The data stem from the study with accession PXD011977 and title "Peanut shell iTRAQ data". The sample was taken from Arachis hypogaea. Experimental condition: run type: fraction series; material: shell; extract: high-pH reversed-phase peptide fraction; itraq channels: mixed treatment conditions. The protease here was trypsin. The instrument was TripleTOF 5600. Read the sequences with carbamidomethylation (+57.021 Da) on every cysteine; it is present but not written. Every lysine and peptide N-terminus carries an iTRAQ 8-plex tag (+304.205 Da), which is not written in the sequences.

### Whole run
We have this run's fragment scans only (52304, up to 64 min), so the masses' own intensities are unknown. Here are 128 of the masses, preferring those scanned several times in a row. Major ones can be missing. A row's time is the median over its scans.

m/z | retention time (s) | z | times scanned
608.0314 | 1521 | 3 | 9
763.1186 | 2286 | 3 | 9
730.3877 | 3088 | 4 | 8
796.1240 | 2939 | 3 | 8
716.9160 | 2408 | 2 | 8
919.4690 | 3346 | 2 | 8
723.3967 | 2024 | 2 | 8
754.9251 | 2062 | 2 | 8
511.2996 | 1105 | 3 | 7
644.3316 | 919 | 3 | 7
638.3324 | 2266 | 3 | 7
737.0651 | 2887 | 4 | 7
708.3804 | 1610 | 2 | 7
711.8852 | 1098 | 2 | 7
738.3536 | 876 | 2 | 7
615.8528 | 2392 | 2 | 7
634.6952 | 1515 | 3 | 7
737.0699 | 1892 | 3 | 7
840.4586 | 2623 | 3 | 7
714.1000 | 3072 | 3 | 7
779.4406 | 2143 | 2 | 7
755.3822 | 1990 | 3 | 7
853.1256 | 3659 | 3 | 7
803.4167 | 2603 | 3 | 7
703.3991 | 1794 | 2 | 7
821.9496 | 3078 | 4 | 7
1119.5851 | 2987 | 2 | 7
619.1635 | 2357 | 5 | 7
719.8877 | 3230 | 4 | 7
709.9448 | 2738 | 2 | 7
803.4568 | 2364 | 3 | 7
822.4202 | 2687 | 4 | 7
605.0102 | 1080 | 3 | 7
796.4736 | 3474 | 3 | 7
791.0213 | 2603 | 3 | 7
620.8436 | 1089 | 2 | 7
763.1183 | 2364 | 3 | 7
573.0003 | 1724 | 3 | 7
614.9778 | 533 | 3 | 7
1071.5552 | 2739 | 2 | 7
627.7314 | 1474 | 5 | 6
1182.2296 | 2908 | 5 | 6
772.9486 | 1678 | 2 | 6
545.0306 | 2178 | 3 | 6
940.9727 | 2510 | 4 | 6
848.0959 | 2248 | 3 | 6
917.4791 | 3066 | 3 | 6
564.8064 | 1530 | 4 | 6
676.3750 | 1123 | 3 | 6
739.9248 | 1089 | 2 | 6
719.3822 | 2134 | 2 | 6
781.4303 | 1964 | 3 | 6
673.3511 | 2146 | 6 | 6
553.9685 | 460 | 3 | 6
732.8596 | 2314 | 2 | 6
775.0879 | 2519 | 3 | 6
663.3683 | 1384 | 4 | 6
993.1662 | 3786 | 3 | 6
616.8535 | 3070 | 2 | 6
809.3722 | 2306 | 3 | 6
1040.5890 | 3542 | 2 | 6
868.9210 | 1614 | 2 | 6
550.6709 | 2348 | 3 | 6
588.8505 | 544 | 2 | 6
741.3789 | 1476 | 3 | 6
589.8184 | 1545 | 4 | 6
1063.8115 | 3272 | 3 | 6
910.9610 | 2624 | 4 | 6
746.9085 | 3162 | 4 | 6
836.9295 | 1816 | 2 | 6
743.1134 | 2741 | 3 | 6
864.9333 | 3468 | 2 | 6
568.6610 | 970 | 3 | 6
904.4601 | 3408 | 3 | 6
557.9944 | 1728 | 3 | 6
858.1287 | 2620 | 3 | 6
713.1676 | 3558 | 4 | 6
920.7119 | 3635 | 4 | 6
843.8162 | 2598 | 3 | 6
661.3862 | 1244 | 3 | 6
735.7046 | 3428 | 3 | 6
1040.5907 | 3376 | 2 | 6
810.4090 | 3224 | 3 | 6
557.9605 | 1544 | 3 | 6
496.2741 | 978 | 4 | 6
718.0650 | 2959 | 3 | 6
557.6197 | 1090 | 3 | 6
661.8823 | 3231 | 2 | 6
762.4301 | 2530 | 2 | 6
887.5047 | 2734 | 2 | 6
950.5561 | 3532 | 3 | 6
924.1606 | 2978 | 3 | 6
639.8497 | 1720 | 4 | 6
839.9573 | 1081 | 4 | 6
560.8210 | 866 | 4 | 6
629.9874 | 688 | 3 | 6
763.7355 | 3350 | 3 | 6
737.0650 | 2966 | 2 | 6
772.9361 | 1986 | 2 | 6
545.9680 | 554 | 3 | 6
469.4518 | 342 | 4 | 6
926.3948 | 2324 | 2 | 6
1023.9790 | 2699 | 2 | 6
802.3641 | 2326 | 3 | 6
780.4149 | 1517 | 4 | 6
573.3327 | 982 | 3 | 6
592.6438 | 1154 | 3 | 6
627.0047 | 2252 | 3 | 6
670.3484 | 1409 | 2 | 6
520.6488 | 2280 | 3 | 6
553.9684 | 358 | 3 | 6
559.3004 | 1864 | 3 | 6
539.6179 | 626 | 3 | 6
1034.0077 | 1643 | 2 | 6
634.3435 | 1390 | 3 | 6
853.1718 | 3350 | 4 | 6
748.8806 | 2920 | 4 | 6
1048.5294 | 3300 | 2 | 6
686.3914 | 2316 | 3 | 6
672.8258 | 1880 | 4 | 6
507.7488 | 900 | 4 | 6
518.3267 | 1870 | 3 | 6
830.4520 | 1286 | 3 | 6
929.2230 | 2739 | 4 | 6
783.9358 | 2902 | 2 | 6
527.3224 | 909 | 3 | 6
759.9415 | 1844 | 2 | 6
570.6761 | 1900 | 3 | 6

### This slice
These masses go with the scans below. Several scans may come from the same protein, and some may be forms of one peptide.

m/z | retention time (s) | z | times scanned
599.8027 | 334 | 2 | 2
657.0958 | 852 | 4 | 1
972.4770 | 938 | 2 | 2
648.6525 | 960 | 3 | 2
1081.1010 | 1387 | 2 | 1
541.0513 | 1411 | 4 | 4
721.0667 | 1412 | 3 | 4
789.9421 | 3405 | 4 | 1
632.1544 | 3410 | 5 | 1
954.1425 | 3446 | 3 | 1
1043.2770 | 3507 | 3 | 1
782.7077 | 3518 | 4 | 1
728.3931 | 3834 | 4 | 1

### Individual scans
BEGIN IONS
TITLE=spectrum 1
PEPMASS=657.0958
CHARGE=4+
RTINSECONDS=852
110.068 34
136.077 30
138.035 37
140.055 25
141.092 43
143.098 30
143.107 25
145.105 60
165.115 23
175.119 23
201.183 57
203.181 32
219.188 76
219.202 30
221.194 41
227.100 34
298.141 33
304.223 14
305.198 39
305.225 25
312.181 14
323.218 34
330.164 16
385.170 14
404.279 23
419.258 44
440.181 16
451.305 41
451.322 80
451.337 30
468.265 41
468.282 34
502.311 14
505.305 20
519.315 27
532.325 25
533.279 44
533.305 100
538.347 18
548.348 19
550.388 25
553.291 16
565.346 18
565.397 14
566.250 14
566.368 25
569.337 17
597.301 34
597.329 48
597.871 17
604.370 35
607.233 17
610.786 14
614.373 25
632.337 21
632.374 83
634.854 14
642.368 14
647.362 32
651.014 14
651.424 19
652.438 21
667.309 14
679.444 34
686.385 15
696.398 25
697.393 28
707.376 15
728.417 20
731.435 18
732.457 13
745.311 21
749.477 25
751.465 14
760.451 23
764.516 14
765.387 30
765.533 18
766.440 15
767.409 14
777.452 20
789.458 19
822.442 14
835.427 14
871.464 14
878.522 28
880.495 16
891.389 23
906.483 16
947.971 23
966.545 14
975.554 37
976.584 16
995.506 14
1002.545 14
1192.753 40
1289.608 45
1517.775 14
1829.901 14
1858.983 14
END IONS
Explained peaks: {"451.32": "y1 +K", "614.37": "y2 +Y", "777.45": "y3 +Y", "947.97": "y12(2+)", "419.26": "b1 +N", "533.31": "b2 +N", "632.37": "b3 +V", "731.44": "b4 +V", "505.31": "a2", "604.37": "a3", "136.08": "imm Y"}
Sequence: NNVVPEHNEHFQVYYK [very likely, 90%]
Protein: Dolichyl-diphosphooligosaccharide--protein glycosyltransferase subunit 1 (Ahy_A08g037775, A0A445BRX5)

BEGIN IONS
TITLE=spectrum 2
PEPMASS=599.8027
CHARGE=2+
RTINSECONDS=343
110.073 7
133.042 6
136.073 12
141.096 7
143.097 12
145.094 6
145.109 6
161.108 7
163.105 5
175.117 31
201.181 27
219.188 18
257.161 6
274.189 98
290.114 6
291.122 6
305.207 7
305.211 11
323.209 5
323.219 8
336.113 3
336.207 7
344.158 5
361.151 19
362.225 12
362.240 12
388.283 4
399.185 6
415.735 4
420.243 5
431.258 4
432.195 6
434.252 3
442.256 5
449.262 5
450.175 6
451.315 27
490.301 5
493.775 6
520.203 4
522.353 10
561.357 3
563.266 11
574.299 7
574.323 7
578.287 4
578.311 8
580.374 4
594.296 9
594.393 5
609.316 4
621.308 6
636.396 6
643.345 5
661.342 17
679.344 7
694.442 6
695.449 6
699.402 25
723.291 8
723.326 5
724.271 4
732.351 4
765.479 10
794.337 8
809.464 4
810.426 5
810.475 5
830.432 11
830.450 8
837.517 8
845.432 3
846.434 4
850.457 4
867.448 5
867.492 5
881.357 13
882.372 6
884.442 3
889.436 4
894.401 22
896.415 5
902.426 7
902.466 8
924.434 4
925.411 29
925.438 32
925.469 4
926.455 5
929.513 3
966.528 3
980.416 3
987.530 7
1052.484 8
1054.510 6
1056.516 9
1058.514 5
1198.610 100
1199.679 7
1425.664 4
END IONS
Explained peaks: {"175.12": "y1 +R", "274.19": "y2 +V", "621.31": "y5 +TMD", "362.24": "b1 +G", "449.26": "b2 +S", "578.31": "b3 +E", "679.34": "b4 +T", "925.41": "b6 +MD", "257.16": "y2-NH3", "431.26": "b2-H2O", "661.34": "b4-H2O", "305.21": "cleaved tag"}
Sequence: GSETMDVR [very likely, 95%]
Protein: CCT-theta (Ahy_A10g046958, A0A445B155)

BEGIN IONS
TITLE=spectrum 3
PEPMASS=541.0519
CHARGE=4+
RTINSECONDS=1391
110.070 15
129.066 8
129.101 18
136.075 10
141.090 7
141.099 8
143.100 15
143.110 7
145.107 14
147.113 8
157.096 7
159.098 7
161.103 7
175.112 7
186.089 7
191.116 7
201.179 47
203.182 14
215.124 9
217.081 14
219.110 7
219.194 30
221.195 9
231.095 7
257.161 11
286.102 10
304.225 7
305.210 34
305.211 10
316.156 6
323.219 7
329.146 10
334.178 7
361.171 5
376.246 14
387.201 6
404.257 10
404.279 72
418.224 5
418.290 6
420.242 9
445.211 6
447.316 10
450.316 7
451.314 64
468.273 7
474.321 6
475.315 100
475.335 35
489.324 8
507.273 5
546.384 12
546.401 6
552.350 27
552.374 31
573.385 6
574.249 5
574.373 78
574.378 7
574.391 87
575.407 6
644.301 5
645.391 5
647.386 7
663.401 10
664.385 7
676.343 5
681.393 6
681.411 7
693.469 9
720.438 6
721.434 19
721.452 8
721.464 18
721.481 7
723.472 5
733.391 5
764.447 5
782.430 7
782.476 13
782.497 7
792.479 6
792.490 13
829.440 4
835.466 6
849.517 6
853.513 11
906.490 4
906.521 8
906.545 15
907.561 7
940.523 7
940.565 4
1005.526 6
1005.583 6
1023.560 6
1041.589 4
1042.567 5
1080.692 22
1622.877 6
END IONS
Explained peaks: {"451.31": "y1 +K", "552.37": "y2 +T", "681.41": "y3 +E", "940.52": "y6 +SAT", "1041.59": "y7 +T", "404.28": "b1 +V", "475.32": "b2 +A", "574.39": "b3 +V", "721.45": "b4 +F", "792.49": "b5 +A", "849.52": "b6 +G", "906.55": "b7 +G", "663.40": "y3-H2O", "664.39": "y3-NH3", "764.45": "y4-H2O", "1023.56": "y7-H2O", "676.34": "y11-H2O(2+)", "447.32": "a2", "546.38": "a3", "186.09": "AGG internal", "329.15": "GGVD internal", "361.17": "TSAT internal", "305.21": "cleaved tag"}
Sequence: VAVFAGGVDTSATETK [near certain, 99%]
Protein: CCT-theta (Ahy_A10g046958, A0A445B155)

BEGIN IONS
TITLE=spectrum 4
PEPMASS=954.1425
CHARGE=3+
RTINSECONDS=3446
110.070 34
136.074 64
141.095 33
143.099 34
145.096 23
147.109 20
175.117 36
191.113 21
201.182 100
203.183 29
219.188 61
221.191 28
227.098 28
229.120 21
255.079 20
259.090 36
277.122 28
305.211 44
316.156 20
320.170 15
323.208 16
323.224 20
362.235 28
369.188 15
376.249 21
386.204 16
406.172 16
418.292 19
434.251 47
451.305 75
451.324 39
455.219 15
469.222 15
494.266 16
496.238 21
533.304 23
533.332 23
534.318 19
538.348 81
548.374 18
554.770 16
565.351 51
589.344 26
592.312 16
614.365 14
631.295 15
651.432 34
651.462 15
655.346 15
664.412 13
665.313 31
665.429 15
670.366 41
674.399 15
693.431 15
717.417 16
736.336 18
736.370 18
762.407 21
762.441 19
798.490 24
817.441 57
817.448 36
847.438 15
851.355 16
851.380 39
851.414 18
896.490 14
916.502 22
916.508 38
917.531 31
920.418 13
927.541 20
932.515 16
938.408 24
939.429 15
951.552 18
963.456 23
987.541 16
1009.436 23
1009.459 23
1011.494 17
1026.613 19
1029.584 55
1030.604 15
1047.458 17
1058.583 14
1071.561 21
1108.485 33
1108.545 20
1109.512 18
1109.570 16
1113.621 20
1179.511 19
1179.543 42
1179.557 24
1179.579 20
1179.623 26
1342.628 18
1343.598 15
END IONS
Explained peaks: {"451.32": "y1 +K", "538.35": "y2 +S", "651.43": "y3 +L", "798.49": "y4 +F", "927.54": "y5 +E", "1026.61": "y6 +V", "362.24": "b1 +G", "665.31": "b4 +MGD", "736.37": "b5 +A", "851.38": "b6 +N[Deamidated]", "938.41": "b7 +S", "1009.46": "b8 +A", "1108.55": "b9 +V", "1179.56": "b10 +A", "1342.63": "b11 +Y", "920.42": "b7-H2O", "136.07": "imm Y", "305.21": "cleaved tag"}
Sequence: GMGDAN[Deamidated]SAVAYFEESVEFLSK [near certain, 99%]
Protein: RING-type domain-containing protein (Ahy_B10g106212, A0A444XA30)

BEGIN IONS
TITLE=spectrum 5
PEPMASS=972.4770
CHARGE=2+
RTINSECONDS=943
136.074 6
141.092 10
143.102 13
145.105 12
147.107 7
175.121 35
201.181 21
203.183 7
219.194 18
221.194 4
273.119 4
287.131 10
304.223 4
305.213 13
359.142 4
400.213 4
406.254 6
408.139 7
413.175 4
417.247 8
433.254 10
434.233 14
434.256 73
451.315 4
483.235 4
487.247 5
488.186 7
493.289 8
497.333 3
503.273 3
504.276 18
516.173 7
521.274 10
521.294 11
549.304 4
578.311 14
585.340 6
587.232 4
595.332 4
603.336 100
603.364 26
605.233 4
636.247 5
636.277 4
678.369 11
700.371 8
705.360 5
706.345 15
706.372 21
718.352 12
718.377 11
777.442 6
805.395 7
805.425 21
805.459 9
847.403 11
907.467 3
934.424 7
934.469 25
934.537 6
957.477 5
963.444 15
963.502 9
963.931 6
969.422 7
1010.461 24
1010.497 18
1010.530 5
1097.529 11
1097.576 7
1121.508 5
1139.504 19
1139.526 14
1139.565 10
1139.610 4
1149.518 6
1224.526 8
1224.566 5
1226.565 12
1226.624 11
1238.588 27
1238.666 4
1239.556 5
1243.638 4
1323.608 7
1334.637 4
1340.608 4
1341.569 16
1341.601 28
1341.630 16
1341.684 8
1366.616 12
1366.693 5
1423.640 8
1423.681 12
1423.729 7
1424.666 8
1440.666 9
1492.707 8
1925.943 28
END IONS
Explained peaks: {"175.12": "y1 +R", "417.25": "y3 +LE", "504.28": "y4 +S", "603.34": "y5 +V", "718.38": "y6 +D", "847.40": "y7 +E", "1010.46": "y8 +Y", "1139.53": "y9 +E", "1238.59": "y10 +V", "1423.68": "y12 +GQ", "434.26": "b1 +E", "521.29": "b2 +S", "578.31": "b3 +G", "706.37": "b4 +Q", "805.43": "b5 +V", "934.47": "b6 +E", "1097.53": "b7 +Y", "1226.57": "b8 +E", "1341.60": "b9 +D", "1440.67": "b10 +V", "287.13": "y2-NH3", "400.21": "y3-NH3", "487.25": "y4-NH3", "585.34": "y5-H2O", "700.37": "y6-H2O", "1121.51": "y9-H2O", "1492.71": "y13-H2O", "503.27": "b2-H2O", "1323.61": "b9-H2O", "1423.64": "b10-NH3", "406.25": "a1", "493.29": "a2", "678.37": "a4", "777.44": "a5", "273.12": "SGQ internal", "408.14": "YED internal", "136.07": "imm Y", "305.21": "cleaved tag"}
Sequence: ESGQVEYEDVSLER [near certain, 99%]
Protein: RING-type domain-containing protein (Ahy_B10g106212, A0A444XA30)

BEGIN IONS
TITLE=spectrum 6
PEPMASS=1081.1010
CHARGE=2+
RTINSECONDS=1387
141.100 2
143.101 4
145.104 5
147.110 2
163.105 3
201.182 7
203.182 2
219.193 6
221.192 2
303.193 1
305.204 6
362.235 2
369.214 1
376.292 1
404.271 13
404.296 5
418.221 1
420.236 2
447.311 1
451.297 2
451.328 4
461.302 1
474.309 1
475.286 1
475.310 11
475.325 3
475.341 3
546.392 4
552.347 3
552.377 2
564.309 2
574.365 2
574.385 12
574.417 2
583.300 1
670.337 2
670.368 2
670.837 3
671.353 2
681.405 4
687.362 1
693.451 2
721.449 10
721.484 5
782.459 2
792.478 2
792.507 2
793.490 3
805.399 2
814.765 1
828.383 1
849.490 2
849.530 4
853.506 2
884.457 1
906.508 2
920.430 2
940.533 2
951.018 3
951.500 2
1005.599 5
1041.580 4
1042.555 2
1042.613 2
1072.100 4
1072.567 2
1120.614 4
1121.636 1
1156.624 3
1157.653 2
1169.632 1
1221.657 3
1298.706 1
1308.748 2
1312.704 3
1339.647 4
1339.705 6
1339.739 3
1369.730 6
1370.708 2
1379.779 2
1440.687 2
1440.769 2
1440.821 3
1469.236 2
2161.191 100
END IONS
Same neutral mass as scan 3, in a different charge state and at about the same time. Shared peaks include scan 3's b3, b4, b5, b6, y2, y3, y6 and y7.
Explained peaks: {"451.33": "y1 +K", "552.38": "y2 +T", "681.41": "y3 +E", "782.46": "y4 +T", "853.51": "y5 +A", "940.53": "y6 +S", "1041.58": "y7 +T", "1156.62": "y8 +D", "1312.70": "y10 +GV", "1369.73": "y11 +G", "1440.77": "y12 +A", "475.33": "b2 +VA", "574.39": "b3 +V", "721.45": "b4 +F", "792.48": "b5 +A", "849.53": "b6 +G", "1005.60": "b8 +GV", "1120.61": "b9 +D", "1221.66": "b10 +T", "1379.78": "b12 +SA", "376.29": "a1", "546.39": "a3", "1072.10": "p-H2O(2+)"}
Sequence: VAVFAGGVDTSATETK [near certain, 99%]
Protein: CCT-theta (Ahy_A10g046958, A0A445B155)

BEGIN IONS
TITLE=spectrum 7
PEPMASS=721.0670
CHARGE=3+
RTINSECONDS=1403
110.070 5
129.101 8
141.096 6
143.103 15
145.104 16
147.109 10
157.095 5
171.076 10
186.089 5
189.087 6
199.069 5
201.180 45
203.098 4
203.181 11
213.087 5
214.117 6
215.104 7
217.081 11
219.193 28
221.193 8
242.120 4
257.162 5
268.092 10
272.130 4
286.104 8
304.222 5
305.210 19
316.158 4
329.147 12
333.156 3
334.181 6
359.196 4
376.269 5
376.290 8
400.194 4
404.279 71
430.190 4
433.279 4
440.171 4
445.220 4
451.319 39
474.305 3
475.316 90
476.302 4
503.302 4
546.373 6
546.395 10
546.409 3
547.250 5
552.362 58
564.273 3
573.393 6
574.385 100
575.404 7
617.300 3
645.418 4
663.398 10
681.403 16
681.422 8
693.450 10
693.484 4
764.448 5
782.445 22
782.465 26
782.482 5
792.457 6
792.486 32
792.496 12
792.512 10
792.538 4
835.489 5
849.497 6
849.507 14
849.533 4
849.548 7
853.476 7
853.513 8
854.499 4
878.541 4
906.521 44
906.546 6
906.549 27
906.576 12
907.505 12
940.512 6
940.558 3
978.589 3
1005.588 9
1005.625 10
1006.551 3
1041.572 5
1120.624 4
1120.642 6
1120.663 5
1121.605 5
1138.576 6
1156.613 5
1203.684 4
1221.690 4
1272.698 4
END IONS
The same neutral mass as scan 3, at another charge and at about the same time. Shared peaks include scan 3's b5, b6, b7, y1, y2, y3, y6 and y7.
Explained peaks: {"451.32": "y1 +K", "552.36": "y2 +T", "681.40": "y3 +E", "782.47": "y4 +T", "940.51": "y6 +SA", "1041.57": "y7 +T", "1156.61": "y8 +D", "404.28": "b1 +V", "475.32": "b2 +A", "574.39": "b3 +V", "792.50": "b5 +FA", "849.51": "b6 +G", "906.55": "b7 +G", "1005.59": "b8 +V", "1120.62": "b9 +D", "1221.69": "b10 +T", "663.40": "y3-H2O", "764.45": "y4-H2O", "835.49": "y5-H2O", "1138.58": "y8-H2O", "1203.68": "b10-H2O", "376.29": "a1", "546.40": "a3", "878.54": "a7", "129.10": "GV-CO internal", "157.10": "GV internal", "171.08": "TS-H2O internal", "189.09": "TS internal", "199.07": "DT-H2O internal", "214.12": "GGV internal", "215.10": "VD internal", "217.08": "DT internal", "329.15": "GGVD internal", "333.16": "FAGG internal", "305.21": "cleaved tag"}
Sequence: VAVFAGGVDTSATETK [near certain, 99%]
Protein: CCT-theta (Ahy_A10g046958, A0A445B155)

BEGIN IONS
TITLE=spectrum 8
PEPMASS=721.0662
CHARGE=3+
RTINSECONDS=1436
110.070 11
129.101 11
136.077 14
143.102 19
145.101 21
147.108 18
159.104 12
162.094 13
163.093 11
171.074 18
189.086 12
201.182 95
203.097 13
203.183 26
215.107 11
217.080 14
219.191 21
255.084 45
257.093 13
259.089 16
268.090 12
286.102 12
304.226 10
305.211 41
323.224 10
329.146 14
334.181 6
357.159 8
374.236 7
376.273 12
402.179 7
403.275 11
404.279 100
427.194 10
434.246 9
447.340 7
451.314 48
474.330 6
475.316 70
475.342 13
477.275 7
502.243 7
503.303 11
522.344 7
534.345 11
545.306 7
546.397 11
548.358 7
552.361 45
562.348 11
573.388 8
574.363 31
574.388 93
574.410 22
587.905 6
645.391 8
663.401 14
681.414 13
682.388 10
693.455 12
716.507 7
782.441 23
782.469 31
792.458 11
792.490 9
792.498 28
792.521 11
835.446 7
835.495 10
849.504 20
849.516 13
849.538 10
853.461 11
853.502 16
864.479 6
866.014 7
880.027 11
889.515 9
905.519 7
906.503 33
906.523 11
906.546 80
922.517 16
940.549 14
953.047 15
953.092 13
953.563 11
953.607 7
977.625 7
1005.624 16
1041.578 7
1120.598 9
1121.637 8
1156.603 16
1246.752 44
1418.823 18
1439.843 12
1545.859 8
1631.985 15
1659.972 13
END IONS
The same neutral mass as scan 3, at another charge. Recurring here: scan 3's b3, b5, b6, b7, y1, y2, y3 and y7.
Explained peaks: {"451.31": "y1 +K", "552.36": "y2 +T", "681.41": "y3 +E", "782.47": "y4 +T", "853.50": "y5 +A", "1041.58": "y7 +TS", "1156.60": "y8 +D", "404.28": "b1 +V", "475.32": "b2 +A", "574.39": "b3 +V", "792.49": "b5 +FA", "849.52": "b6 +G", "906.55": "b7 +G", "534.35": "y2-H2O", "663.40": "y3-H2O", "835.50": "y5-H2O", "922.52": "y6-H2O", "835.45": "y14-NH3(2+)", "546.40": "a3", "329.15": "GGVD internal", "305.21": "cleaved tag"}
Sequence: VAVFAGGVDTSATETK [near certain, 99%]
Protein: CCT-theta (Ahy_A10g046958, A0A445B155)

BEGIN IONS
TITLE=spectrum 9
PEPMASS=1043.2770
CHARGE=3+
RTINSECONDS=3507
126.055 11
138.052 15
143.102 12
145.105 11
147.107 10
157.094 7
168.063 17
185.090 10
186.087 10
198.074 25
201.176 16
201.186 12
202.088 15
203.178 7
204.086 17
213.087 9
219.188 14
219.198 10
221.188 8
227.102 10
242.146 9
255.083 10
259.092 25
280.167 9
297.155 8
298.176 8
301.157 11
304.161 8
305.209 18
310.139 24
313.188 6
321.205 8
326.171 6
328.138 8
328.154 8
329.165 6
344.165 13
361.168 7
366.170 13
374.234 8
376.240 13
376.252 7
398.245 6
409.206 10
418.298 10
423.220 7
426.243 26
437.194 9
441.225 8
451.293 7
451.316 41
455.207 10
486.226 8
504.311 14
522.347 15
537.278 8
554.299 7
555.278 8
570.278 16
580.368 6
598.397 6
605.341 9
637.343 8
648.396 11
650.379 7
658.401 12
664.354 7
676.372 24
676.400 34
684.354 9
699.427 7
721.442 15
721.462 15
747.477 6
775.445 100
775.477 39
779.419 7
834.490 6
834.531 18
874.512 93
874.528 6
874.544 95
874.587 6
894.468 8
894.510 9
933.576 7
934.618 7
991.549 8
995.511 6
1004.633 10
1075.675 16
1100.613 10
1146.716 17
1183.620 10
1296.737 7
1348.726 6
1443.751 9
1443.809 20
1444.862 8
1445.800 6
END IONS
Explained peaks: {"451.32": "y1 +K", "522.35": "y2 +A", "721.44": "y4 +AQ", "834.53": "y5 +L", "1004.63": "y7 +AV", "1075.68": "y8 +A", "1146.72": "y9 +A", "376.25": "b1 +A", "504.31": "b3 +GA", "676.40": "b5 +TA", "775.48": "b6 +V", "874.53": "b7 +V", "1100.61": "b9 +PE", "1443.81": "b12 +TLE", "834.49": "y14-NH3(2+)", "1296.74": "b11-H2O", "648.40": "a5"}
Sequence: AGATAVVPETLEPSLQLAAAVLAQAK [near certain, 99%]
Protein: RCK N-terminal domain-containing protein (Ahy_A08g037452, A0A445BQU0)

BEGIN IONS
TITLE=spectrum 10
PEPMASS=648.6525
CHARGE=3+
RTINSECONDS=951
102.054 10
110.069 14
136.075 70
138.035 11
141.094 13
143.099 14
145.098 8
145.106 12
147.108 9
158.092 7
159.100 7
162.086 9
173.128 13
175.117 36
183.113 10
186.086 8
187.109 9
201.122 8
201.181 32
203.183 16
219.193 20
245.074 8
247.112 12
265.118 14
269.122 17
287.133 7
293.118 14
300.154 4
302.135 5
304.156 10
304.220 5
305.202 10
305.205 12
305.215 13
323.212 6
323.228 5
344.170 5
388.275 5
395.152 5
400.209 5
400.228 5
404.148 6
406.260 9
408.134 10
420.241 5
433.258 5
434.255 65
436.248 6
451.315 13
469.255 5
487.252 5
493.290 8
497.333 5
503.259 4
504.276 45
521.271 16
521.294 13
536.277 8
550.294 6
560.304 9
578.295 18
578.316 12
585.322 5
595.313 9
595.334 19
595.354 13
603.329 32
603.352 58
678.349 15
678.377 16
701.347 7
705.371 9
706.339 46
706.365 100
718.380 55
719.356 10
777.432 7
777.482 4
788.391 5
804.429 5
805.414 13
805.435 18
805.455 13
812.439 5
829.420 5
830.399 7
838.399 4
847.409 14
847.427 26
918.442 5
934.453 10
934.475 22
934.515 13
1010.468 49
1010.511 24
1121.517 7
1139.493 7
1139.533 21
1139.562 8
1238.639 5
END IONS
Same neutral mass as scan 5, in a different charge state and at about the same time. Recurring here: scan 5's b5, b6, y1, y4, y6, y7, y8 and y9.
Explained peaks: {"175.12": "y1 +R", "304.16": "y2 +E", "504.28": "y4 +SL", "603.35": "y5 +V", "718.38": "y6 +D", "847.41": "y7 +E", "1010.47": "y8 +Y", "1139.53": "y9 +E", "434.26": "b1 +E", "521.29": "b2 +S", "578.32": "b3 +G", "706.37": "b4 +Q", "805.44": "b5 +V", "934.48": "b6 +E", "158.09": "y1-NH3", "287.13": "y2-NH3", "487.25": "y4-NH3", "701.35": "y6-NH3", "829.42": "y7-H2O", "830.40": "y7-NH3", "1121.52": "y9-H2O", "560.30": "b3-H2O", "406.26": "a1", "493.29": "a2", "173.13": "SL-CO internal", "183.11": "SL-H2O internal", "186.09": "GQ internal", "187.11": "VS internal", "201.12": "SL internal", "245.07": "ED internal", "302.14": "DVS internal", "102.05": "imm E", "136.08": "imm Y", "305.22": "cleaved tag"}
Sequence: ESGQVEYEDVSLER [near certain, 99%]
Protein: RING-type domain-containing protein (Ahy_B10g106212, A0A444XA30)

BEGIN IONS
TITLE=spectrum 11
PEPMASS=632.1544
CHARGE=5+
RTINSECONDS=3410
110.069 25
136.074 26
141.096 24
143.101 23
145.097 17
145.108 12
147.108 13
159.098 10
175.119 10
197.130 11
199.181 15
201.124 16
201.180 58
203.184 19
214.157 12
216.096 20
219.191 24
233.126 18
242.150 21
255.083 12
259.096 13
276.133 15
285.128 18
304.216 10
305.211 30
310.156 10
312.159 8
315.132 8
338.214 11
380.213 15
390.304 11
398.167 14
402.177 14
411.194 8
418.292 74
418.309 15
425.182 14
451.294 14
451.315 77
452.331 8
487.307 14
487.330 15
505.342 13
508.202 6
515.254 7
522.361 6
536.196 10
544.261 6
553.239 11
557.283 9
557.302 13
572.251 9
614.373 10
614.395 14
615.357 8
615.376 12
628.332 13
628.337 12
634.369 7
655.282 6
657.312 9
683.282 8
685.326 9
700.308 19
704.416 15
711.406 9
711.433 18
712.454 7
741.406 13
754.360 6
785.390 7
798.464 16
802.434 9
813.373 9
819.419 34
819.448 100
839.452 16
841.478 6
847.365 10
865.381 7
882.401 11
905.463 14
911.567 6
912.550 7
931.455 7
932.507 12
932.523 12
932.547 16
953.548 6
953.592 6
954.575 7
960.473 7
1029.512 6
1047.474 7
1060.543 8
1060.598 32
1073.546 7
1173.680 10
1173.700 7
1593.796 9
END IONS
Explained peaks: {"451.32": "y1 +K", "614.37": "y2 +Y", "711.43": "y3 +P", "798.46": "y4 +S", "911.57": "y5 +L", "418.29": "b1 +I", "704.42": "b4 +SQA", "819.45": "b5 +D", "932.55": "b6 +I", "1060.60": "b7 +Q", "1173.68": "b8 +L", "1593.80": "y11-NH3", "615.38": "b3-H2O", "802.43": "b5-NH3", "390.30": "a1", "487.33": "LLLF internal", "110.07": "imm H", "136.07": "imm Y", "305.21": "cleaved tag"}
Sequence: ISQADIQLLLFQDTAHFLSPYK [near certain, 99%]
Protein: Dolichyl-diphosphooligosaccharide--protein glycosyltransferase subunit 1 (Ahy_A08g037775, A0A445BRX5)

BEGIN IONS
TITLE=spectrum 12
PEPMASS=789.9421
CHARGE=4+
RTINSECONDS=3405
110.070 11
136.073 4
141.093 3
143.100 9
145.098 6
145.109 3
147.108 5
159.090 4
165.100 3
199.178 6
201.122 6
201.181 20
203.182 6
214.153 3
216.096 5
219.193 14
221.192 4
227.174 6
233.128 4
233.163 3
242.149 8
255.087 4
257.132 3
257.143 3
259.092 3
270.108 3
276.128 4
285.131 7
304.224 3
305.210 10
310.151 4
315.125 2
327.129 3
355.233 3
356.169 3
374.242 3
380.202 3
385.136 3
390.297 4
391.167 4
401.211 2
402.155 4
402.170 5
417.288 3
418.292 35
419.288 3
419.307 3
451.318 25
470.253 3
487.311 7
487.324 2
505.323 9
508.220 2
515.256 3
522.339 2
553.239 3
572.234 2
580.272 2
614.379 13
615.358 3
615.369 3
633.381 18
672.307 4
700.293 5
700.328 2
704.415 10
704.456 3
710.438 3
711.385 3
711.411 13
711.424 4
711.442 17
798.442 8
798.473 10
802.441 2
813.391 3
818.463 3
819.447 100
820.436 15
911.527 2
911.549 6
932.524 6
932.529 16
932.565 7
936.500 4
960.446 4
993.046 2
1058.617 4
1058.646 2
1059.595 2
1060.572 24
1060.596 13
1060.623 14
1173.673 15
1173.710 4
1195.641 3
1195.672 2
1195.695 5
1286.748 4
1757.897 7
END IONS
Same neutral mass as scan 11, at another charge and at about the same time. Shared peaks include scan 11's b6, b7, b8, y1, y2, y3, y4 and y5.
Explained peaks: {"451.32": "y1 +K", "614.38": "y2 +Y", "711.44": "y3 +P", "798.47": "y4 +S", "911.55": "y5 +L", "1058.62": "y6 +F", "1195.67": "y7 +H", "1757.90": "y12", "818.46": "y18(3+)", "418.29": "b1 +I", "505.32": "b2 +S", "633.38": "b3 +Q", "704.42": "b4 +A", "819.45": "b5 +D", "932.53": "b6 +I", "1060.60": "b7 +Q", "1173.67": "b8 +L", "1286.75": "b9 +L", "487.32": "b2-H2O", "615.37": "b3-H2O", "390.30": "a1", "199.18": "LL-CO internal", "201.12": "LS internal", "214.15": "IQ-CO internal", "216.10": "SQ internal", "227.17": "LL internal", "242.15": "IQ internal", "285.13": "HF internal", "310.15": "TAH internal", "355.23": "IQL internal", "356.17": "AHF internal", "374.24": "LLF internal", "110.07": "imm H", "136.07": "imm Y", "305.21": "cleaved tag"}
Sequence: ISQADIQLLLFQDTAHFLSPYK [near certain, 99%]
Protein: Dolichyl-diphosphooligosaccharide--protein glycosyltransferase subunit 1 (Ahy_A08g037775, A0A445BRX5)

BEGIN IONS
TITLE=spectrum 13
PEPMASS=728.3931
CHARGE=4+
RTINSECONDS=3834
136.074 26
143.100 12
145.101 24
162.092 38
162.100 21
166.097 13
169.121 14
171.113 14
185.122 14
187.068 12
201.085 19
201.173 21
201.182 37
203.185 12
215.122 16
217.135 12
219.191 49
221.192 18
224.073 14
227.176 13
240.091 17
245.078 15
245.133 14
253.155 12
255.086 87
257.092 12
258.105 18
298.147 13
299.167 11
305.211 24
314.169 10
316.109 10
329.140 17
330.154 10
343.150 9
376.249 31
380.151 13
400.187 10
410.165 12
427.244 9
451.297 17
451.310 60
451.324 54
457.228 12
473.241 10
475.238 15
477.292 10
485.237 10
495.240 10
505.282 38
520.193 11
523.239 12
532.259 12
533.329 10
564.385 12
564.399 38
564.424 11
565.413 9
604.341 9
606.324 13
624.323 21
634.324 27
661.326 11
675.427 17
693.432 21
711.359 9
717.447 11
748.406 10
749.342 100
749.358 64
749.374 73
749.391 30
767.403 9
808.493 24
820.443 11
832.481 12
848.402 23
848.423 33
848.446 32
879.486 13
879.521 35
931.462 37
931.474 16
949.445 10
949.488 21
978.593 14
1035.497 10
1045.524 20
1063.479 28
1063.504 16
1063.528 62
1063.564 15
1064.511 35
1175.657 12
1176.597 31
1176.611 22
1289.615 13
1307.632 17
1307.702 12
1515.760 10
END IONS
Explained peaks: {"451.32": "y1 +K", "564.40": "y2 +L", "693.43": "y3 +E", "879.52": "y5 +AD", "978.59": "y6 +V", "376.25": "b1 +A", "634.32": "b3 +EE", "749.36": "b4 +D", "848.42": "b5 +V", "949.49": "b6 +T", "1063.53": "b7 +N", "1176.61": "b8 +I", "1307.63": "b9 +M", "675.43": "y3-H2O", "931.46": "b6-H2O", "1045.52": "b7-H2O", "1289.62": "b9-H2O", "477.29": "a2", "314.17": "LAE internal", "305.21": "cleaved tag"}
Sequence: AEEDVTNIMLLAEQAVADELK [near certain, 99%]
Protein: RCK N-terminal domain-containing protein (Ahy_A08g037452, A0A445BQU0)

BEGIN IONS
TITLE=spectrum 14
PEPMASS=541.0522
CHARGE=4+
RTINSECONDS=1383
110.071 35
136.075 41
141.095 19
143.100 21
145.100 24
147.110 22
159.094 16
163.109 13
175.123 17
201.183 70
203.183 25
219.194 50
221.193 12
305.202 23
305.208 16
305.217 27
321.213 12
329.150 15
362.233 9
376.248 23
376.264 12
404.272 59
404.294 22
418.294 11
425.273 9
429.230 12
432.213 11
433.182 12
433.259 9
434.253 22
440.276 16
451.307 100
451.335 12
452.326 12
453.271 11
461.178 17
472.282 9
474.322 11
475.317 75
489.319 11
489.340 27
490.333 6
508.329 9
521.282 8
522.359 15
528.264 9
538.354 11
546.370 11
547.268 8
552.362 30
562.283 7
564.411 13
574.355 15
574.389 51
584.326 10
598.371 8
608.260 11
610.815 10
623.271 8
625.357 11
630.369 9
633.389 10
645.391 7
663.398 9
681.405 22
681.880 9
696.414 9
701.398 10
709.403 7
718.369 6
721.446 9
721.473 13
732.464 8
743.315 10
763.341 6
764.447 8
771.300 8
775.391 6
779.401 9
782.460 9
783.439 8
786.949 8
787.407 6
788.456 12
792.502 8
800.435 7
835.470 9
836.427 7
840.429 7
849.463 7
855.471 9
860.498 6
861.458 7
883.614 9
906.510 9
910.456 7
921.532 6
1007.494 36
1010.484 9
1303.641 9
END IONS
The same neutral mass as scan 7, at another charge and at about the same time. Shared peaks include that scan's b2, b3, b5, y2, y3 and y4.
Explained peaks: {"552.36": "y2 +TK", "681.41": "y3 +E", "782.46": "y4 +T", "521.28": "y7(2+) +TSA", "475.32": "b2 +VA", "574.39": "b3 +V", "721.45": "b4 +F", "792.50": "b5 +A", "663.40": "y3-H2O", "764.45": "y4-H2O", "835.47": "y5-H2O"}
Sequence: VAVFAGGVDTSATETK [near certain, 99%]
Protein: CCT-theta (Ahy_A10g046958, A0A445B155)

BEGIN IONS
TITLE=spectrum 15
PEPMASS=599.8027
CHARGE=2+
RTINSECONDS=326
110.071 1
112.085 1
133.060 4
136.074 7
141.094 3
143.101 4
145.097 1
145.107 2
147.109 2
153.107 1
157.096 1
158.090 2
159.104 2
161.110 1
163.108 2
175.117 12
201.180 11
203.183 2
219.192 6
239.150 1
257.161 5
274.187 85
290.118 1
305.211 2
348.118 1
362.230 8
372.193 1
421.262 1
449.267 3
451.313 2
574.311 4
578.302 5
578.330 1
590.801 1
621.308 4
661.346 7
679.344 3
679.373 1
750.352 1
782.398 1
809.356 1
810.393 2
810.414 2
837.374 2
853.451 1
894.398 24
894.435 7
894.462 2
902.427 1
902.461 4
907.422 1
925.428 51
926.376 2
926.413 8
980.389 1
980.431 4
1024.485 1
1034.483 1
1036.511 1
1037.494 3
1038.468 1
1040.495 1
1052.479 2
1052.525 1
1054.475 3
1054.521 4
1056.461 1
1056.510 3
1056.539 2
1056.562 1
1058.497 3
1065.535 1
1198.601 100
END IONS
Same precursor as scan 2 and at about the same time. Recurring here: scan 2's b2, b3, b4, b6, y1, y2 and y5.
Explained peaks: {"175.12": "y1 +R", "274.19": "y2 +V", "621.31": "y5 +TMD", "750.35": "y6 +E", "837.37": "y7 +S", "362.23": "b1 +G", "449.27": "b2 +S", "578.30": "b3 +E", "679.34": "b4 +T", "810.39": "b5 +M", "925.43": "b6 +D", "1024.49": "b7 +V", "158.09": "y1-NH3", "257.16": "y2-NH3", "372.19": "y3-NH3", "661.35": "b4-H2O", "907.42": "b6-H2O", "782.40": "a5", "590.80": "p-H2O(2+)", "1198.60": "p", "112.09": "imm R-NH3", "305.21": "cleaved tag"}
Sequence: GSETMDVR [near certain, 99%]
Protein: CCT-theta (Ahy_A10g046958, A0A445B155)

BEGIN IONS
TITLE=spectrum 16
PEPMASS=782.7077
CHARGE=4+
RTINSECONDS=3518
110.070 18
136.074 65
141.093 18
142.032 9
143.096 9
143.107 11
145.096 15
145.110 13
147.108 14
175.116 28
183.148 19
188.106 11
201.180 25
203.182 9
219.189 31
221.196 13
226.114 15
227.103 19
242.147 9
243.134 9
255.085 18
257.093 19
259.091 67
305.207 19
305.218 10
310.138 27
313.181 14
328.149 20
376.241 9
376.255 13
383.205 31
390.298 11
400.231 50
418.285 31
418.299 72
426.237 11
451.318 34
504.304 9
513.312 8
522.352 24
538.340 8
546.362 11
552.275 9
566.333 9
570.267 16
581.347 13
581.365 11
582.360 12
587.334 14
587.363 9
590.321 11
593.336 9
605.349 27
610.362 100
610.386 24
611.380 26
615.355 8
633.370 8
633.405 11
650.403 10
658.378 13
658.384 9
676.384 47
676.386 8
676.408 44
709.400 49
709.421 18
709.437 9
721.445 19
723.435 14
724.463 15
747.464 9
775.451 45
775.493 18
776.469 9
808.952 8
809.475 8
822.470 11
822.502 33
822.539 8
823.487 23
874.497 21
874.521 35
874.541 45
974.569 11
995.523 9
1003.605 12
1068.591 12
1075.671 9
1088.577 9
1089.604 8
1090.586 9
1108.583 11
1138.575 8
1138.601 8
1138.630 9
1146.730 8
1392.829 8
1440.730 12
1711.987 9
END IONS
Same neutral mass as scan 9, in a different charge state and at about the same time. Recurring here: scan 9's b1, b3, b5, b7, y1, y2, y4 and y8.
Explained peaks: {"451.32": "y1 +K", "522.35": "y2 +A", "650.40": "y3 +Q", "721.45": "y4 +A", "1075.67": "y8", "538.34": "y8(2+)", "376.26": "b1 +A", "504.30": "b3 +GA", "605.35": "b4 +T", "676.39": "b5 +A", "775.45": "b6 +V", "874.52": "b7 +V", "633.37": "y3-NH3", "587.33": "b4-H2O", "658.38": "b5-H2O", "747.46": "a6"}
Sequence: AGATAVVPETLEPSLQLAAAVLAQAK [very likely, 90%]
Protein: RCK N-terminal domain-containing protein (Ahy_A08g037452, A0A445BQU0)

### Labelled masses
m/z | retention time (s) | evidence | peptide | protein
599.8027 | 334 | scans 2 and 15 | GSETMDVR | CCT-theta (A0A445B155)
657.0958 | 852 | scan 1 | NNVVPEHNEHFQVYYK | Dolichyl-diphosphooligosaccharide--protein glycosyltransferase subunit 1 (A0A445BRX5)
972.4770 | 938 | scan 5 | ESGQVEYEDVSLER | RING-type domain-containing protein (A0A444XA30)
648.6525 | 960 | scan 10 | ESGQVEYEDVSLER | RING-type domain-containing protein (A0A444XA30)
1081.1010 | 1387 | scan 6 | VAVFAGGVDTSATETK | CCT-theta (A0A445B155)
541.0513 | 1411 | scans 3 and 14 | VAVFAGGVDTSATETK | CCT-theta (A0A445B155)
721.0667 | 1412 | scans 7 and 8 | VAVFAGGVDTSATETK | CCT-theta (A0A445B155)
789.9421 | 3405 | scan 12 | ISQADIQLLLFQDTAHFLSPYK | Dolichyl-diphosphooligosaccharide--protein glycosyltransferase subunit 1 (A0A445BRX5)
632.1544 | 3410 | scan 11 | ISQADIQLLLFQDTAHFLSPYK | Dolichyl-diphosphooligosaccharide--protein glycosyltransferase subunit 1 (A0A445BRX5)
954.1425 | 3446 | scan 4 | GMGDAN[Deamidated]SAVAYFEESVEFLSK | RING-type domain-containing protein (A0A444XA30)
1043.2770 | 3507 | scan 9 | AGATAVVPETLEPSLQLAAAVLAQAK | RCK N-terminal domain-containing protein (A0A445BQU0)
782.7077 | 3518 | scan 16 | AGATAVVPETLEPSLQLAAAVLAQAK | RCK N-terminal domain-containing protein (A0A445BQU0)
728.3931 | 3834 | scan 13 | AEEDVTNIMLLAEQAVADELK | RCK N-terminal domain-containing protein (A0A445BQU0)

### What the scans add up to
- Scans 1, 11 and 12: 2 peptides of Dolichyl-diphosphooligosaccharide--protein glycosyltransferase subunit 1 (Ahy_A08g037775, A0A445BRX5). These scans cover residues 146-167 and 425-440 of its 627 residues.
- Scans 2, 3, 6, 7, 8, 14 and 15: 2 peptides of CCT-theta (Ahy_A10g046958, A0A445B155). These scans cover residues 151-158 and 243-258 of its 547 residues.
- Scans 4, 5 and 10: 2 peptides of RING-type domain-containing protein (Ahy_B10g106212, A0A444XA30). These scans cover residues 144-157 and 218-238 of its 371 residues.
- Scans 9, 13 and 16: 2 peptides of RCK N-terminal domain-containing protein (Ahy_A08g037452, A0A445BQU0). These scans cover residues 358-378 and 1151-1176 of its 1241 residues.